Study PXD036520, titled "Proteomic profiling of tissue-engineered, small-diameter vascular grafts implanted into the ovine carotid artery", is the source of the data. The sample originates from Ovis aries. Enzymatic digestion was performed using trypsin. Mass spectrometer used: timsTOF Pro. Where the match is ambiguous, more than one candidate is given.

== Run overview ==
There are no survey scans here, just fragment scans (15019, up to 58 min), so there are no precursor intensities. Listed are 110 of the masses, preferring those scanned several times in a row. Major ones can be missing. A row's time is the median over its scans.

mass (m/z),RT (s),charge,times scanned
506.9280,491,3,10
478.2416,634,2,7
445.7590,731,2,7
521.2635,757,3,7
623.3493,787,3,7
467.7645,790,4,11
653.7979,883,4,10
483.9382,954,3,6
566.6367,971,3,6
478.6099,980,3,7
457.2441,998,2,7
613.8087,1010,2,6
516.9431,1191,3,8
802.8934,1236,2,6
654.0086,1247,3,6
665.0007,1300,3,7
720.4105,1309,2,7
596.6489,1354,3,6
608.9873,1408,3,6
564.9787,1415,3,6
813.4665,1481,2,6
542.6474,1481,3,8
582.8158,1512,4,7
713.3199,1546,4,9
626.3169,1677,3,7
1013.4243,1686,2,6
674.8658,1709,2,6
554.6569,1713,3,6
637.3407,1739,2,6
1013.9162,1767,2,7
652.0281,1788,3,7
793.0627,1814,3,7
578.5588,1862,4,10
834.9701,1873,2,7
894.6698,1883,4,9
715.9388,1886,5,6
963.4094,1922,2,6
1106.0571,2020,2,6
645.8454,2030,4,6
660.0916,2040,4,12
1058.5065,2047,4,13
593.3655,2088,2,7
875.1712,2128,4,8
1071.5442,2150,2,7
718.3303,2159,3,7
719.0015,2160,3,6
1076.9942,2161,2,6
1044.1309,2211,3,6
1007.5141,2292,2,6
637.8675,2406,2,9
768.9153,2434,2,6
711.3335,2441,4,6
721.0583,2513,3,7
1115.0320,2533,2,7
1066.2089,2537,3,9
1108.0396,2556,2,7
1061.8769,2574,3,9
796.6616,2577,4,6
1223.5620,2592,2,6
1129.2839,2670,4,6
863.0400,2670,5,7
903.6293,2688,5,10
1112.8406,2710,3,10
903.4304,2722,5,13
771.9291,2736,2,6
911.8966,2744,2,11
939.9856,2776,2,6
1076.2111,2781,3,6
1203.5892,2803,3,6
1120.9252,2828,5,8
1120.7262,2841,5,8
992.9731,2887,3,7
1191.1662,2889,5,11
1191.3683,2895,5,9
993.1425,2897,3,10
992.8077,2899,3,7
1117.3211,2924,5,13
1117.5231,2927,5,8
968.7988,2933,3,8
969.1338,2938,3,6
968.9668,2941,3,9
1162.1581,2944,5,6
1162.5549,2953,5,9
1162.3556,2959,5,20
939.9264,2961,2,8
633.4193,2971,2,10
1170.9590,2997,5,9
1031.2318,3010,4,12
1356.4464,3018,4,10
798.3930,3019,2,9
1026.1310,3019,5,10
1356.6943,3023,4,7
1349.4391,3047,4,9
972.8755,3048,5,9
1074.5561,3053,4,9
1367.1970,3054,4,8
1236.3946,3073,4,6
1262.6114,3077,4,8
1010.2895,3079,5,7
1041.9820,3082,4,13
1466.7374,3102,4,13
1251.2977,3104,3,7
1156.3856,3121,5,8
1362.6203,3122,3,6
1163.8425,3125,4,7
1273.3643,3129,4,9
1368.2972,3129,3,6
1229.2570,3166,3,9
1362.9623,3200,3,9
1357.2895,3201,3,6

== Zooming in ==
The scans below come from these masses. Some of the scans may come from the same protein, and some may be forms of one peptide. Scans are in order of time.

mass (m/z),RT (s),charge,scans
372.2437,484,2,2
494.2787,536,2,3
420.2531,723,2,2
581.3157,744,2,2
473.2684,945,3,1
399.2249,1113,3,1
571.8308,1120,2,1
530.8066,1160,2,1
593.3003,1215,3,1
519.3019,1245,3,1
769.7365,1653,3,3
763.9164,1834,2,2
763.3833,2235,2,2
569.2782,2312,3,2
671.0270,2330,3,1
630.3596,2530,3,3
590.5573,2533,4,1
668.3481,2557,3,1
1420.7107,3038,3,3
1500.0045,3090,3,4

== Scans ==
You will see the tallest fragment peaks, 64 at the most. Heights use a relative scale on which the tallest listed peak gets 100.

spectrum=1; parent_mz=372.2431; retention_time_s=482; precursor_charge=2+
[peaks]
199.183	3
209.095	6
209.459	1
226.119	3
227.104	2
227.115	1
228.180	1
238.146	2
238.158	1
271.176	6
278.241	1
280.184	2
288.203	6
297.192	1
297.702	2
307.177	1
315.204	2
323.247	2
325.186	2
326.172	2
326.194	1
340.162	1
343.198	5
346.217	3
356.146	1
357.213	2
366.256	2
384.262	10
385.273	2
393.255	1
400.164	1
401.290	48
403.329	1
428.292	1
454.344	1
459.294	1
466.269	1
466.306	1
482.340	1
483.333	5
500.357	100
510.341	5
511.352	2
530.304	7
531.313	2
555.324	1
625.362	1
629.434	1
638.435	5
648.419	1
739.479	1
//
Fragment matches: no ion series assigned
Peptide matches: none found

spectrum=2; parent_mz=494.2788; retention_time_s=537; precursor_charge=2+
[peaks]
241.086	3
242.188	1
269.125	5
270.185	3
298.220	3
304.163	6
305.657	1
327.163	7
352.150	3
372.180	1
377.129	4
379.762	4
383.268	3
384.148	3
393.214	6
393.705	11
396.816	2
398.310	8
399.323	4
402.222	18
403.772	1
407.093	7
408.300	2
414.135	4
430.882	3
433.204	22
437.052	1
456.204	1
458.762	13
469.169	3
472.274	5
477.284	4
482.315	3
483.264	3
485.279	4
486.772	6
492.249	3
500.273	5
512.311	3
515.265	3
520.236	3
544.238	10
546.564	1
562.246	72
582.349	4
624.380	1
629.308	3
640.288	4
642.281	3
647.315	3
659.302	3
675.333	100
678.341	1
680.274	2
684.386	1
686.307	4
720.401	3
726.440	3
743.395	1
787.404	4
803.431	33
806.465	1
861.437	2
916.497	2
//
Fragment matches: 242.188 = int(LK), 304.163 = y2, 372.180 = int(LEE), 393.214 = y6-H2O++, 393.705 = y6-NH3++, 402.222 = y6++, 408.300 = b4-H2O, 433.204 = y3, 458.762 = y7++, 485.279 = parent-H2O++, 500.273 = int(KLEE), 544.238 = y4-H2O, 562.246 = y4, 675.333 = y5, 684.386 = b6, 803.431 = y6, 916.497 = y7
Peptide matches: {"ALKLEEER": "high, 99%"}
Protein: FERM domain-containing protein (JEQ12_018975, A0A836CZM5)

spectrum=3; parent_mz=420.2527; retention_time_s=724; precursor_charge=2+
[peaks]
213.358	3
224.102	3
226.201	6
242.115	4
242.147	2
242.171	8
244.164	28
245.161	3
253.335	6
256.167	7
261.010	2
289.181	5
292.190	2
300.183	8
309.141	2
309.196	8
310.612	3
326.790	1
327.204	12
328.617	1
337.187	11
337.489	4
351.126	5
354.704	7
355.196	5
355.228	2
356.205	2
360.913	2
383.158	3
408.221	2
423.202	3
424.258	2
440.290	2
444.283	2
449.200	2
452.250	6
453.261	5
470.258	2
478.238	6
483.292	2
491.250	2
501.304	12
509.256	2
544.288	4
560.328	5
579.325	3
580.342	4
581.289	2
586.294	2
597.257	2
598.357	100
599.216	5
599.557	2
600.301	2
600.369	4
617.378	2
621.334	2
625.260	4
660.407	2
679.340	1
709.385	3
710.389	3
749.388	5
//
Fragment matches: 224.102 = int(PGS-H2O), 242.115 = int(PGS), 244.164 = y2, 354.704 = y7-H2O++, 355.196 = y7-NH3++, 444.283 = y4, 452.250 = int(PGSIP), 483.292 = y5-H2O, 501.304 = y5, 580.342 = y6-H2O, 598.357 = y6, 709.385 = y7-NH3
Peptide matches: {"LQPGSIPK": "high, 99%"}
Protein: Calponin (JEQ12_016746, A0A6P3E9K2)

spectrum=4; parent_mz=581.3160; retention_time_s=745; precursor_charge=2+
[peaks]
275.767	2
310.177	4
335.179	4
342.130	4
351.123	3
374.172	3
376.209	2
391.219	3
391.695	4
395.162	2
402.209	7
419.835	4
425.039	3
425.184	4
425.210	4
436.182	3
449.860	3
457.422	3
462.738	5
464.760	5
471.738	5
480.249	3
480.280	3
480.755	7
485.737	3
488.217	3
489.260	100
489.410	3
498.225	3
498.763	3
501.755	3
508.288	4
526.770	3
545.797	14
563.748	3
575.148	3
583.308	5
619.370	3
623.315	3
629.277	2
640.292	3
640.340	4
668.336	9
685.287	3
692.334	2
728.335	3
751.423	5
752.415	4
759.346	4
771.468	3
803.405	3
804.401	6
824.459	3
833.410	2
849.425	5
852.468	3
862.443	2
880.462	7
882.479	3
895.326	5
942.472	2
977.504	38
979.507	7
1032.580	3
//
Fragment matches: 310.177 = y2, 342.130 = int(PED), 376.209 = y6++, 480.249 = y8-H2O++, 480.280 = y4, 489.260 = y8++, 545.797 = y9++, 668.336 = int(PEDRGL), 751.423 = y6, 824.459 = a8, 852.468 = b8, 862.443 = y7-H2O, 880.462 = y7, 977.504 = y8
Peptide matches: {"ALPEDRGLYK": "high, 99%"}
Protein: Myosin light chain kinase, smooth muscle (JEQ12_001429, A0A836AQA7)

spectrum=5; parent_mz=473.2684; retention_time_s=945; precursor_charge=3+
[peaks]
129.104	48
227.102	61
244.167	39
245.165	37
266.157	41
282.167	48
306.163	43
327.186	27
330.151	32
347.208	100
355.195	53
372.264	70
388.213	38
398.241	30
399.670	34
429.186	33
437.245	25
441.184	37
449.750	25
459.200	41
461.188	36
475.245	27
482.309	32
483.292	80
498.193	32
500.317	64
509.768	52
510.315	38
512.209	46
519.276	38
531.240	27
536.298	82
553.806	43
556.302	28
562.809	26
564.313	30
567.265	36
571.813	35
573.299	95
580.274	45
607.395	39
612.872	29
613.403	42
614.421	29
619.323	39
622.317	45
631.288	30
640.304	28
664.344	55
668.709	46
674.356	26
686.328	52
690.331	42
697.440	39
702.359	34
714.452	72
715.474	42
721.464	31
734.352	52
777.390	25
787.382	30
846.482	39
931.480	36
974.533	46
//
Fragment matches: 129.104 = y1-H2O, 244.167 = y2, 347.208 = b3, 372.264 = y3, 482.309 = y4-H2O, 483.292 = y4-NH3, 500.317 = y4, 536.298 = y9++, 562.809 = y10-H2O++, 571.813 = y10++, 573.299 = b5, 613.403 = y5, 686.328 = b6-H2O, 714.452 = y6, 787.382 = b7-H2O, 974.533 = y8
Peptide matches: {"FKAPEMTIQKPK": "high, 99%"}
Protein: PDZ domain-containing protein (JEQ12_011133, A0A835ZU67)

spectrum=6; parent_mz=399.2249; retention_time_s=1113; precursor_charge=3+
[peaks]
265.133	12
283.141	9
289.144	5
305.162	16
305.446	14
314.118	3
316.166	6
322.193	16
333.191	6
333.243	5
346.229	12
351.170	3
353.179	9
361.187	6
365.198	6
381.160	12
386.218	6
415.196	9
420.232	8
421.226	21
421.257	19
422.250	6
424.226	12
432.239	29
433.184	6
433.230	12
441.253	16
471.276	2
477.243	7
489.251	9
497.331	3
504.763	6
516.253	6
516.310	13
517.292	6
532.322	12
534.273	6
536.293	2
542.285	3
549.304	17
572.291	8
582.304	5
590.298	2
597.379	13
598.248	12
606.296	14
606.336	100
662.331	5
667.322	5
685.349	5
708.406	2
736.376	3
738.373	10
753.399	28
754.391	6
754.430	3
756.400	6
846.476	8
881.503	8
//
Fragment matches: 305.162 = y2-NH3, 322.193 = y2, 333.191 = int(GKF), 421.257 = y3, 441.253 = y7++, 504.763 = y9-NH3++, 549.304 = y4, 606.336 = y5, 736.376 = y6-NH3, 753.399 = y6, 881.503 = y7
Peptide matches: {"LGSGKFGQVFR": "high, 99%"}
Protein: Myosin light chain kinase, smooth muscle (JEQ12_001429, A0A836AQA7)

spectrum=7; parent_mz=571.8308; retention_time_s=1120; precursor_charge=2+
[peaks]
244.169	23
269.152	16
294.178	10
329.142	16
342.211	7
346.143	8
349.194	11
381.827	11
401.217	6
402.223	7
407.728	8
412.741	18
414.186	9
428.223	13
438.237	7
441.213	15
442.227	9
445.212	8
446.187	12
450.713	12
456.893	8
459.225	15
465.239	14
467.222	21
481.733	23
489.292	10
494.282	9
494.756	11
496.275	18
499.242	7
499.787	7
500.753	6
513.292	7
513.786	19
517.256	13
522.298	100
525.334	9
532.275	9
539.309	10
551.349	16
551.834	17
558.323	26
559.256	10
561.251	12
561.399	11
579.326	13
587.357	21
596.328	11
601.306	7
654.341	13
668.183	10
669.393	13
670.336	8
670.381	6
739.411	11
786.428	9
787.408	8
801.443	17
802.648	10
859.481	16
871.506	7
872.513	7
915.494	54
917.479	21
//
Fragment matches: 244.169 = y2, 294.178 = y5++, 329.142 = int(GGVD), 342.211 = b4, 346.143 = int(DVM), 445.212 = int(VDVM), 459.225 = int(DVML), 513.292 = y10-H2O++, 513.786 = y10-NH3++, 522.298 = y10++, 587.357 = y5, 786.428 = b8, 801.443 = y7, 915.494 = y9
Peptide matches: {"VKGGVDVMLPK": "fairly high, 90%"}
Protein: PDZ domain-containing protein (JEQ12_011133, A0A835ZU67)

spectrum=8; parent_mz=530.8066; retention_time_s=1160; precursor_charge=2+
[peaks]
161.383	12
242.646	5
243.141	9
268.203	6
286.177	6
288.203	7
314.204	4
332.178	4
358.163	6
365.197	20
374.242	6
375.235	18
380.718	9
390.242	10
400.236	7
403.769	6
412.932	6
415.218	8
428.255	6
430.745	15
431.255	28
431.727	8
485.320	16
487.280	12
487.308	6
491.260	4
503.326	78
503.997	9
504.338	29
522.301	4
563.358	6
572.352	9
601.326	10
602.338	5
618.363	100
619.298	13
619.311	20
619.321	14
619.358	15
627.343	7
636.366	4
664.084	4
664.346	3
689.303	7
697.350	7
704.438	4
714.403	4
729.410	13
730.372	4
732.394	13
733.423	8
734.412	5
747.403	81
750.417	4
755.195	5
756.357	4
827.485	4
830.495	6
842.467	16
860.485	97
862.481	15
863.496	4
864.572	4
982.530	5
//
Fragment matches: 314.204 = b3, 365.197 = y6-H2O++, 390.242 = y3, 430.745 = y7++, 485.320 = y4-H2O, 487.280 = y8++, 503.326 = y4, 601.326 = y5-NH3, 618.363 = y5, 730.372 = y6-NH3, 747.403 = y6, 842.467 = y7-H2O, 860.485 = y7
Peptide matches: {"SILEDLRSK": "high, 99%"}
Protein: Fibrinogen beta chain (JEQ12_007054, A0A836CUX2)

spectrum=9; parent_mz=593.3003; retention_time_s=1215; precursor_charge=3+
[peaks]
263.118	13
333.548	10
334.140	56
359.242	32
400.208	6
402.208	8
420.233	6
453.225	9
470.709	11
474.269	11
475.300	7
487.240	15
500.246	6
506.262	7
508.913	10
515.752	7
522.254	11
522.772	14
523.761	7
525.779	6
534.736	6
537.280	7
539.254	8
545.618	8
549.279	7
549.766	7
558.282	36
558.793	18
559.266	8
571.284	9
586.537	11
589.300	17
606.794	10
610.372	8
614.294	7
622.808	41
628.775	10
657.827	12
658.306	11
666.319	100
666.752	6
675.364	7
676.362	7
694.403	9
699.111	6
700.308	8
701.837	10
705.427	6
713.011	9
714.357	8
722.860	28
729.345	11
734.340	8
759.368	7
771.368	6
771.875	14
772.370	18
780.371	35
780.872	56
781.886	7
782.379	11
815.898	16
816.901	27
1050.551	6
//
Fragment matches: no ion series assigned
Peptide matches: no reliable match

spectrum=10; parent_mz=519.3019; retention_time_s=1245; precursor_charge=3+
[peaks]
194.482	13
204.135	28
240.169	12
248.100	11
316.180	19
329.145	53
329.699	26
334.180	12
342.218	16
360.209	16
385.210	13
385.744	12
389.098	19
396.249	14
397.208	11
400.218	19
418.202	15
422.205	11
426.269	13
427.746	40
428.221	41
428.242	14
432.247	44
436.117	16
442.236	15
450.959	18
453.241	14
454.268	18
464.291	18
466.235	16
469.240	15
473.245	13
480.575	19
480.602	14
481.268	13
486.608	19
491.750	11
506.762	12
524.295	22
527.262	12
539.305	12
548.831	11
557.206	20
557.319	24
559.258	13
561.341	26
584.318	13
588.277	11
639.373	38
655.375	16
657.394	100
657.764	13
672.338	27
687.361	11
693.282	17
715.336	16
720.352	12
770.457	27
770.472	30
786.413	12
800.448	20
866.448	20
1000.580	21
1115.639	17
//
Against scan 7, this peptide measures about 413.24 Da heavier. The peaks in common include scan 7's b4 and b8. Shifted by that mass: scan 7's y2 to 657.394 (y6 here), y5 to 1000.580 (y9 here).
Fragment matches: 204.135 = y2, 329.145 = int(GGVD), 342.218 = b4, 385.744 = y7++, 432.247 = y4, 454.268 = int(PKVE), 639.373 = y6-H2O, 655.375 = b7, 657.394 = y6, 770.472 = y7, 786.413 = b8, 1000.580 = y9
Peptide matches: {"VKGGVDVMLPKVEGK": "high, 99%"}
Protein: PDZ domain-containing protein (JEQ12_011133, A0A835ZU67)

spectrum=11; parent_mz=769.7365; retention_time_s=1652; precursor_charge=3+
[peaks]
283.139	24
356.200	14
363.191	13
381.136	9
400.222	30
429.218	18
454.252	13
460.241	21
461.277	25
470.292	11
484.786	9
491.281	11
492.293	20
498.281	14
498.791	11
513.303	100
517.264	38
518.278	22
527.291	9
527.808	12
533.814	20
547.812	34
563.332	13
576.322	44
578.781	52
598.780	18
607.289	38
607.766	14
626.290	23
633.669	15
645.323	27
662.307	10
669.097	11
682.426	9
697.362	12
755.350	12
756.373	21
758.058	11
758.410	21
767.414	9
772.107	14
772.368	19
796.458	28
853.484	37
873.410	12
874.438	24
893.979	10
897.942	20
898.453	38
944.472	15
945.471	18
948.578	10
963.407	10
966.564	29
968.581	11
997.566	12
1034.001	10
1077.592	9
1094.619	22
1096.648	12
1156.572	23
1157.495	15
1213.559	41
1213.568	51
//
Fragment matches: 283.139 = int(QGP), 363.191 = y3, 400.222 = int(KGDV), 460.241 = y4, 513.303 = b5, 517.264 = y5, 547.812 = b11++, 576.322 = b12++, 578.781 = y11++, 598.780 = y12-NH3++, 607.289 = y12++, 645.323 = y6, 662.307 = y13-H2O++, 756.373 = y15++, 758.410 = y7, 796.458 = b8, 853.484 = b9, 897.942 = y18++, 944.472 = y9, 966.564 = b10, 1077.592 = b11-NH3, 1094.619 = b11, 1213.568 = y12
Peptide matches: {"IKGDVPSVGLQGPDADLQGPESK": "high, 99%"}
Protein: PDZ domain-containing protein (JEQ12_011133, A0A835ZU67)

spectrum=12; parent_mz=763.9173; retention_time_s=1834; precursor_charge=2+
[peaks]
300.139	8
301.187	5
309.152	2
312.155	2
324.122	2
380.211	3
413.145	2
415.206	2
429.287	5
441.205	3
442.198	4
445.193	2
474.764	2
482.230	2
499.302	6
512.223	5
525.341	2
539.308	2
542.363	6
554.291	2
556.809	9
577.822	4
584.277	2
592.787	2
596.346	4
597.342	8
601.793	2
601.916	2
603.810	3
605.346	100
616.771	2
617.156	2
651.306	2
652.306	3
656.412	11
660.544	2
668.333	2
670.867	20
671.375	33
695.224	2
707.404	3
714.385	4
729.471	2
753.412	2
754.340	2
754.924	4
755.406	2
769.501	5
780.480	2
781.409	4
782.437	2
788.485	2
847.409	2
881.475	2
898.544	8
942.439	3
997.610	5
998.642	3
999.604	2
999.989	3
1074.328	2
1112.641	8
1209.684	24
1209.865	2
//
Fragment matches: 300.139 = b3-H2O, 301.187 = y3, 312.155 = int(PDV), 415.206 = b4, 429.287 = y4, 499.302 = y9++, 512.223 = b5-H2O, 525.341 = y5-NH3, 542.363 = y5, 556.809 = y10++, 596.346 = y11-H2O++, 605.346 = y11++, 656.412 = y6, 668.333 = int(PDVELN), 670.867 = y12++, 671.375 = y12++ isotope, 714.385 = y13++, 754.924 = parent-H2O++, 755.406 = parent-NH3++, 769.501 = y7, 898.544 = y8, 997.610 = y9, 1112.641 = y10, 1209.684 = y11
Peptide matches: {"VSMPDVELNLKGPK": "high, 99%"}
Protein: PDZ domain-containing protein (JEQ12_011133, A0A835ZU67)

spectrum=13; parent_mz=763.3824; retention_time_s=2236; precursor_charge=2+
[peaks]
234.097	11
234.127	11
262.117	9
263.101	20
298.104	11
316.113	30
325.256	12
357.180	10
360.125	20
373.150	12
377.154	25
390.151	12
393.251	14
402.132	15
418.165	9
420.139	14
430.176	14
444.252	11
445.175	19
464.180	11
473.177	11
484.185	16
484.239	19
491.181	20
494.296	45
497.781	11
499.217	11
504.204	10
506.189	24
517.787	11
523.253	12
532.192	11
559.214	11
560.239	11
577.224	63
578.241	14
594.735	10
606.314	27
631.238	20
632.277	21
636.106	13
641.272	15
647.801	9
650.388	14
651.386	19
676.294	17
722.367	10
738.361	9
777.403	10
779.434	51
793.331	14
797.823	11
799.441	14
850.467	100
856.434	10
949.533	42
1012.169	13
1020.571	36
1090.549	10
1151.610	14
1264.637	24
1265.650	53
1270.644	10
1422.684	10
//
Fragment matches: 234.127 = a2, 262.117 = b2, 263.101 = int(FD), 298.104 = int(DEA-H2O), 316.113 = int(DEA), 360.125 = b3-NH3, 393.251 = y3, 494.296 = y4, 506.189 = b4, 559.214 = b5-H2O, 577.224 = b5, 650.388 = y6, 676.294 = b6, 779.434 = y7, 850.467 = y8, 949.533 = y9, 1020.571 = y10, 1264.637 = y12
Peptide matches: {"NFDEAVAEGVTFVK": "high, 99%"}
Protein: Thioredoxin domain containing 5 (TXNDC5, A0AC11CL13)

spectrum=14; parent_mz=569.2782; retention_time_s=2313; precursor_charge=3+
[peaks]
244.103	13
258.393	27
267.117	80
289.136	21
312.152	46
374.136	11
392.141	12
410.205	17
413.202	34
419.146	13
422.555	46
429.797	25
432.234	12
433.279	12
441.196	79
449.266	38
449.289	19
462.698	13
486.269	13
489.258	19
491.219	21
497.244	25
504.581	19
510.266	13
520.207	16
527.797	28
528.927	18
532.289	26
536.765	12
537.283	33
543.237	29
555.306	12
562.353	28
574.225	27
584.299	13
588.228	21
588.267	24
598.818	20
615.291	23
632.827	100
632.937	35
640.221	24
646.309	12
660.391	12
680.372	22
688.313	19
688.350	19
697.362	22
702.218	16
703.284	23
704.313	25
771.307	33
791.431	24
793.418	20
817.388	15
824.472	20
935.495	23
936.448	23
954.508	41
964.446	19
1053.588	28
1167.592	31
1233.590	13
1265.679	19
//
Fragment matches: 267.117 = a2, 441.196 = int(PDVE), 449.266 = y4, 562.353 = y5, 584.299 = y10++, 588.267 = int(PDVEF), 632.827 = y11++, 697.362 = y12-H2O++, 935.495 = y8-H2O, 1167.592 = y10
Peptide matches: {"MYFPDVEFDIKSSK": "fairly high, 90%"}
Protein: PDZ domain-containing protein (JEQ12_011133, A0A835ZU67)

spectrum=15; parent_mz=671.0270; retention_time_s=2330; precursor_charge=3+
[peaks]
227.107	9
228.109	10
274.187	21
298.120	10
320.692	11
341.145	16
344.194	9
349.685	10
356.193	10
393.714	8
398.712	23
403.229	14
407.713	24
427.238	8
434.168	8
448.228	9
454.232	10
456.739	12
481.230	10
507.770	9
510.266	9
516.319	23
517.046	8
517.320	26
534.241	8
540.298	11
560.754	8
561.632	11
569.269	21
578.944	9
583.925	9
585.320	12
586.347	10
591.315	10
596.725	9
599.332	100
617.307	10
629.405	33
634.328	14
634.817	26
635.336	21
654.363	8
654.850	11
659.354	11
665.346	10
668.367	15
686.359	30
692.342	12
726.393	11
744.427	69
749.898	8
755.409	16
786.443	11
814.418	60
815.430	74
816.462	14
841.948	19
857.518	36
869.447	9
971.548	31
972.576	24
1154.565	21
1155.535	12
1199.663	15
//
Fragment matches: 274.187 = y2, 341.145 = int(PEN), 398.712 = b6-H2O++, 403.229 = y3, 407.713 = b6++, 454.232 = int(PENL), 516.319 = y4, 569.269 = b9-NH3++, 585.320 = b4, 599.332 = y10++, 629.405 = y5, 634.328 = b10++, 654.363 = y11-H2O++, 654.850 = y11-NH3++, 665.346 = parent-NH3+++, 686.359 = b5, 744.427 = y6, 814.418 = b6, 857.518 = y7, 869.447 = b14++, 971.548 = y8, 1154.565 = b9
Peptide matches: {"LREWTQPENLDLLEVR": "high, 99%"}
Protein: Serpin family B member 1 (SERPINB1, A0AC11EG99)

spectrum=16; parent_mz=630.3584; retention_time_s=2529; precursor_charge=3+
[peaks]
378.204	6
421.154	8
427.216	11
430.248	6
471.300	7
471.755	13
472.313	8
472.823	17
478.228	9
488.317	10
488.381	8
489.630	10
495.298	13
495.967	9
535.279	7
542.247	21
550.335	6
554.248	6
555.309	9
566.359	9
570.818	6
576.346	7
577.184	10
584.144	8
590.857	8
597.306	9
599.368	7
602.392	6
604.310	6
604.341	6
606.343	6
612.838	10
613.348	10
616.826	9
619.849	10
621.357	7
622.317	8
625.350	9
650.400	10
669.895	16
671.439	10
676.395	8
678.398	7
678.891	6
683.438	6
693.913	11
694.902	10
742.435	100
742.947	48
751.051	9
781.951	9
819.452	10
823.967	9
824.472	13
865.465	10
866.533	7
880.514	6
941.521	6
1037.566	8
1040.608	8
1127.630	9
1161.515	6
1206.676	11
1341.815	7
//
Fragment matches: 378.204 = a3, 427.216 = int(PSLE), 495.298 = y13+++, 542.247 = int(PSLED), 602.392 = y5, 650.400 = y11++, 683.438 = y6-H2O, 693.913 = y12++, 742.435 = y13++, 823.967 = y14++, 824.472 = y14++ isotope, 880.514 = y15++
Peptide matches: {"(ac)-SLYPSLEDLKVDKVIK": "fairly high, 90%"}
Protein: Syndecan binding protein (SDCBP, A0AC11CP20)

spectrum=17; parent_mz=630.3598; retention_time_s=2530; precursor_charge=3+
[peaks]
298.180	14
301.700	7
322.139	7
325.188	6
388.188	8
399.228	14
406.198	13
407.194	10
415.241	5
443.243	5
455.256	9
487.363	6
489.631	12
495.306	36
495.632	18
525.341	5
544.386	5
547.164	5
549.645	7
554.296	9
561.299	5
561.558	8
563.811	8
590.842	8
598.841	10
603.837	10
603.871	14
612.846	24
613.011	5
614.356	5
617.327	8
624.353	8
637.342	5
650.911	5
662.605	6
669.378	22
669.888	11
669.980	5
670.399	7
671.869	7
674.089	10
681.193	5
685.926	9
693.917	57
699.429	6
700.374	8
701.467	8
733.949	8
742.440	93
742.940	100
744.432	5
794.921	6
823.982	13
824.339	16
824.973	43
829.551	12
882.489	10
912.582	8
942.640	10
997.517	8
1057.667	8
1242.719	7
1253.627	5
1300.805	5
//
The same precursor as scan 16 and at about the same time. The peaks in common include that scan's y12++, y13++ and y14++.
Fragment matches: 298.180 = int(PSL), 301.700 = y5++, 388.188 = b3-H2O, 406.198 = b3, 487.363 = y4, 624.353 = parent-H2O+++, 693.917 = y12++, 701.467 = y6, 742.440 = y13++, 742.940 = y13++ isotope, 823.982 = y14++, 829.551 = y7, 942.640 = y8, 1057.667 = y9
Peptide matches: {"(ac)-SLYPSLEDLKVDKVIK": "high, 99%"}
Protein: Syndecan binding protein (SDCBP, A0AC11CP20)

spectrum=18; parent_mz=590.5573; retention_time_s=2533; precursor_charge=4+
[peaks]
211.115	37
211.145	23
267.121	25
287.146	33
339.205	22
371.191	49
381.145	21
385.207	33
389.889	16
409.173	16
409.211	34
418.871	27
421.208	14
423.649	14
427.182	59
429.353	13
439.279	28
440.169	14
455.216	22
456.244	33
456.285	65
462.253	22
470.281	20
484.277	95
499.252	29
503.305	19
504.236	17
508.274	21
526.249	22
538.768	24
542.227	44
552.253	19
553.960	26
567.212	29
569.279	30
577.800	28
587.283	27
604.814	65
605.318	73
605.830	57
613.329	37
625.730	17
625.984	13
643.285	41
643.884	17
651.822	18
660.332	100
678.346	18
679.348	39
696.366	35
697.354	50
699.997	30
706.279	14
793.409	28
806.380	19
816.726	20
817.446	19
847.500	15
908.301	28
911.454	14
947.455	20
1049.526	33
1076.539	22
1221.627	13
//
Fragment matches: 385.207 = b4, 427.182 = int(DVPD), 456.244 = int(VDIQ), 456.285 = a5, 470.281 = int(LKMP), 484.277 = b5, 503.305 = y4, 604.814 = y10++, 605.318 = y10++ isotope, 625.984 = y16+++, 660.332 = y11-NH3++, 678.346 = b7-H2O, 696.366 = b7, 697.354 = y18+++, 1049.526 = b19-H2O++
Peptide matches: {"VGIDVPDVDIQGPDWHLKMPK": "fairly high, 90%"}
Protein: PDZ domain-containing protein (JEQ12_011133, A0A835ZU67)

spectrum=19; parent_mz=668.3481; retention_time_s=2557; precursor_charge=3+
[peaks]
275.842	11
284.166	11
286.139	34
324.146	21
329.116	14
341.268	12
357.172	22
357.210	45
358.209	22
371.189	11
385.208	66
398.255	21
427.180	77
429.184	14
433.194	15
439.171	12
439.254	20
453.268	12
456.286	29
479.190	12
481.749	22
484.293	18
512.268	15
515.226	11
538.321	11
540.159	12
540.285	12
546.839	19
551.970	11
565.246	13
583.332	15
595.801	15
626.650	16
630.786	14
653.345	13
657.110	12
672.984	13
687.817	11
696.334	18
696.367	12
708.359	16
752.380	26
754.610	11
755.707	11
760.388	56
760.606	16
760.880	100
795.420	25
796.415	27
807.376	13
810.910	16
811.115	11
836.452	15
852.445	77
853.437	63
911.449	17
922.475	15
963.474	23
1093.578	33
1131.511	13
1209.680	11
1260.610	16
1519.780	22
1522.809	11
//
Fragment matches: 286.139 = int(GID), 385.208 = b4, 439.171 = int(DWH), 481.749 = y8-H2O++, 583.332 = y4, 595.801 = y10-H2O++, 696.367 = b7, 760.388 = y13++, 795.420 = b8, 852.445 = y7, 963.474 = y8-NH3, 1093.578 = y9, 1519.780 = y13
Peptide matches: {"VGIDVPDVDIQGPDWHLK": "fairly high, 90%"}
Protein: PDZ domain-containing protein (JEQ12_011133, A0A835ZU67)

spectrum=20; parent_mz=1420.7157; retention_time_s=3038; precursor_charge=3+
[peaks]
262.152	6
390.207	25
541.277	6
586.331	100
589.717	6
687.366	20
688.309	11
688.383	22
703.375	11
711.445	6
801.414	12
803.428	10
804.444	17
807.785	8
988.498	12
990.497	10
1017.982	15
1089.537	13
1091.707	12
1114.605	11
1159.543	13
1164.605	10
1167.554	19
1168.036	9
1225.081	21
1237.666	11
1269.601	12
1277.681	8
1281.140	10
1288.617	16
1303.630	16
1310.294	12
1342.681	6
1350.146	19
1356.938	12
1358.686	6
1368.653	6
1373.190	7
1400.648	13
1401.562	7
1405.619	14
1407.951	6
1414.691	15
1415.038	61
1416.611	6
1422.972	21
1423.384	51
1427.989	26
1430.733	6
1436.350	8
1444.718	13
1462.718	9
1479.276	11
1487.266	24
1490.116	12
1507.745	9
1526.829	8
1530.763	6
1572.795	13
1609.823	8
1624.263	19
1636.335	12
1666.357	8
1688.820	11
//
Fragment matches: 262.152 = y2, 390.207 = y3, 586.331 = y5, 687.366 = y6, 703.375 = b6, 801.414 = y8, 990.497 = b8, 1269.601 = y12-H2O, 1414.691 = parent-H2O+++, 1415.038 = parent-NH3+++, 1507.745 = y29++
Peptide matches: {"QGQIIYTWQGAQSTQDEVAASAILTAQLDEELGGTPVQSR": "low, 60%", "something else": "low, 40%"}
Protein: Gelsolin (GSN, A0AC11AS51), if the peptide is right

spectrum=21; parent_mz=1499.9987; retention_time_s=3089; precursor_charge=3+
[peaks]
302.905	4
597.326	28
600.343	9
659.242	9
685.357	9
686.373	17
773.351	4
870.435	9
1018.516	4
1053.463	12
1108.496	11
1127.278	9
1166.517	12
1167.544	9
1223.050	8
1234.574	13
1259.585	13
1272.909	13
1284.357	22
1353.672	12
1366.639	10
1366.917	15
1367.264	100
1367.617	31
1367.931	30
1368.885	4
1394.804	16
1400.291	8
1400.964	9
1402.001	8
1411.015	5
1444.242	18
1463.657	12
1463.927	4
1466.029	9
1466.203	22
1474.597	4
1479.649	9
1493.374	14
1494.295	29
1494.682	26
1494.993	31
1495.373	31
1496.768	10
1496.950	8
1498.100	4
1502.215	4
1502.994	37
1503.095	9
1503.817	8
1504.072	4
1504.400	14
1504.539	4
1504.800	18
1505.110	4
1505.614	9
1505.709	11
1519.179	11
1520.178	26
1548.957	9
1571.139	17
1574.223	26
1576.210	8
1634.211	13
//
Fragment matches: 597.326 = b6, 870.435 = b8, 1166.517 = y19++, 1223.050 = y20++, 1494.295 = parent-NH3+++, 1519.179 = y25++, 1576.210 = y26++
Peptide matches: {"ATEVPVSWESFNNGDC(cam)FILDLGNDIYQWC(cam)GSN(deam)SNRFER": "very low, 15%", "ATEVPVSWESFNNGDC(cam)FILDLGNDIYQWC(cam)GSNSN(deam)RFER": "very low, 15%", "ATEVPVSWESFNNGDC(cam)FILDLGN(deam)DIYQWC(cam)GSNSNRFER": "very low, 15%", "ATEVPVSWESFNNGDC(cam)FILDLGNDIYQ(deam)WC(cam)GSNSNRFER": "very low, 5%", "something else": "low, 50%"}
Protein: Gelsolin (GSN, A0AC11AS51), if the peptide is right

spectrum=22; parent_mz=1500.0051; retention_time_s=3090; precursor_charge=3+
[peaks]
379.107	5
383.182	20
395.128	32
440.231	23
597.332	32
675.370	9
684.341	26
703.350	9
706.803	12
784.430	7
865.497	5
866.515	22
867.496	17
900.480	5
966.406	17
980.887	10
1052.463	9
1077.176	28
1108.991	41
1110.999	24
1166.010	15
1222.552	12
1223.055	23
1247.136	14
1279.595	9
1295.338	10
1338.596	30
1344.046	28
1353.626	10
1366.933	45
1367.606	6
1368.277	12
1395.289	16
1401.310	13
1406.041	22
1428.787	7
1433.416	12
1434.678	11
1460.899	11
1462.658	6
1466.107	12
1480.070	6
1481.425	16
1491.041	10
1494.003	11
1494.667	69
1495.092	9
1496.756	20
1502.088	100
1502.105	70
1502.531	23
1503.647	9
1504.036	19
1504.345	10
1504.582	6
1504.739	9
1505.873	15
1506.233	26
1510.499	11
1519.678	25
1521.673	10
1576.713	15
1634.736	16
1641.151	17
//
Fragment matches: 597.332 = b6, 703.350 = y5-H2O, 706.803 = y11++, 1052.463 = y17++, 1108.991 = y18++, 1223.055 = y20++, 1279.595 = y21++, 1494.003 = parent-H2O+++
Peptide matches: {"ATEVPVSWESFNNGDC(cam)FILDLGN(deam)DIYQWC(cam)GSNSNRFER": "very low, 20%", "ATEVPVSWESFNNGDC(cam)FILDLGNDIYQ(deam)WC(cam)GSNSNRFER": "very low, 15%", "ATEVPVSWESFNNGDC(cam)FILDLGNDIYQWC(cam)GSN(deam)SNRFER": "very low, 10%", "ATEVPVSWESFNNGDC(cam)FILDLGNDIYQWC(cam)GSNSN(deam)RFER": "very low, 10%", "something else": "low, 45%"}
Protein: Gelsolin (GSN, A0AC11AS51), if the peptide is right

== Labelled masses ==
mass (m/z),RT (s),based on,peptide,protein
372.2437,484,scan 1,unlabelled,-
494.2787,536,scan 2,ALKLEEER,FERM domain-containing protein (A0A836CZM5)
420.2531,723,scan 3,LQPGSIPK,Calponin (A0A6P3E9K2)
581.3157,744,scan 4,ALPEDRGLYK,"Myosin light chain kinase, smooth muscle (A0A836AQA7)"
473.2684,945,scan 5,FKAPEMTIQKPK,PDZ domain-containing protein (A0A835ZU67)
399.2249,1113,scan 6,LGSGKFGQVFR,"Myosin light chain kinase, smooth muscle (A0A836AQA7)"
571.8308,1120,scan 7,VKGGVDVMLPK,PDZ domain-containing protein (A0A835ZU67)
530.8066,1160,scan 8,SILEDLRSK,Fibrinogen beta chain (A0A836CUX2)
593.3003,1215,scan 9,unlabelled,-
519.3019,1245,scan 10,VKGGVDVMLPKVEGK,PDZ domain-containing protein (A0A835ZU67)
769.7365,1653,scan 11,IKGDVPSVGLQGPDADLQGPESK,PDZ domain-containing protein (A0A835ZU67)
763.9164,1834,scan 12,VSMPDVELNLKGPK,PDZ domain-containing protein (A0A835ZU67)
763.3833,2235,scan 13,NFDEAVAEGVTFVK,TXNDC5
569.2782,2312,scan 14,MYFPDVEFDIKSSK,PDZ domain-containing protein (A0A835ZU67)
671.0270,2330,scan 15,LREWTQPENLDLLEVR,SERPINB1
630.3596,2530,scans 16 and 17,(ac)-SLYPSLEDLKVDKVIK,SDCBP
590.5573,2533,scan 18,VGIDVPDVDIQGPDWHLKMPK,PDZ domain-containing protein (A0A835ZU67)
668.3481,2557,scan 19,VGIDVPDVDIQGPDWHLK,PDZ domain-containing protein (A0A835ZU67)
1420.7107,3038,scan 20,QGQIIYTWQGAQSTQDEVAASAILTAQLDEELGGTPVQSR (uncertain),"GSN, if the peptide is right"
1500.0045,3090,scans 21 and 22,ATEVPVSWESFNNGDC(cam)FILDLGN(deam)DIYQWC(cam)GSNSNRFER (only a guess),"GSN, if the peptide is right"

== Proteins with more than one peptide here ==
- Scans 4 and 6: 2 peptides of Myosin light chain kinase, smooth muscle (JEQ12_001429, A0A836AQA7). These scans cover residues 1403-1412 and 1716-1726 of its 2162 residues.
- Scans 5, 7, 10, 11, 12, 14, 18 and 19: 8 peptides of PDZ domain-containing protein (JEQ12_011133, A0A835ZU67). These scans cover residues 534-545, 629-643, 777-797, 3504-3517, 5125-5138 and 5245-5267 of its 5933 residues.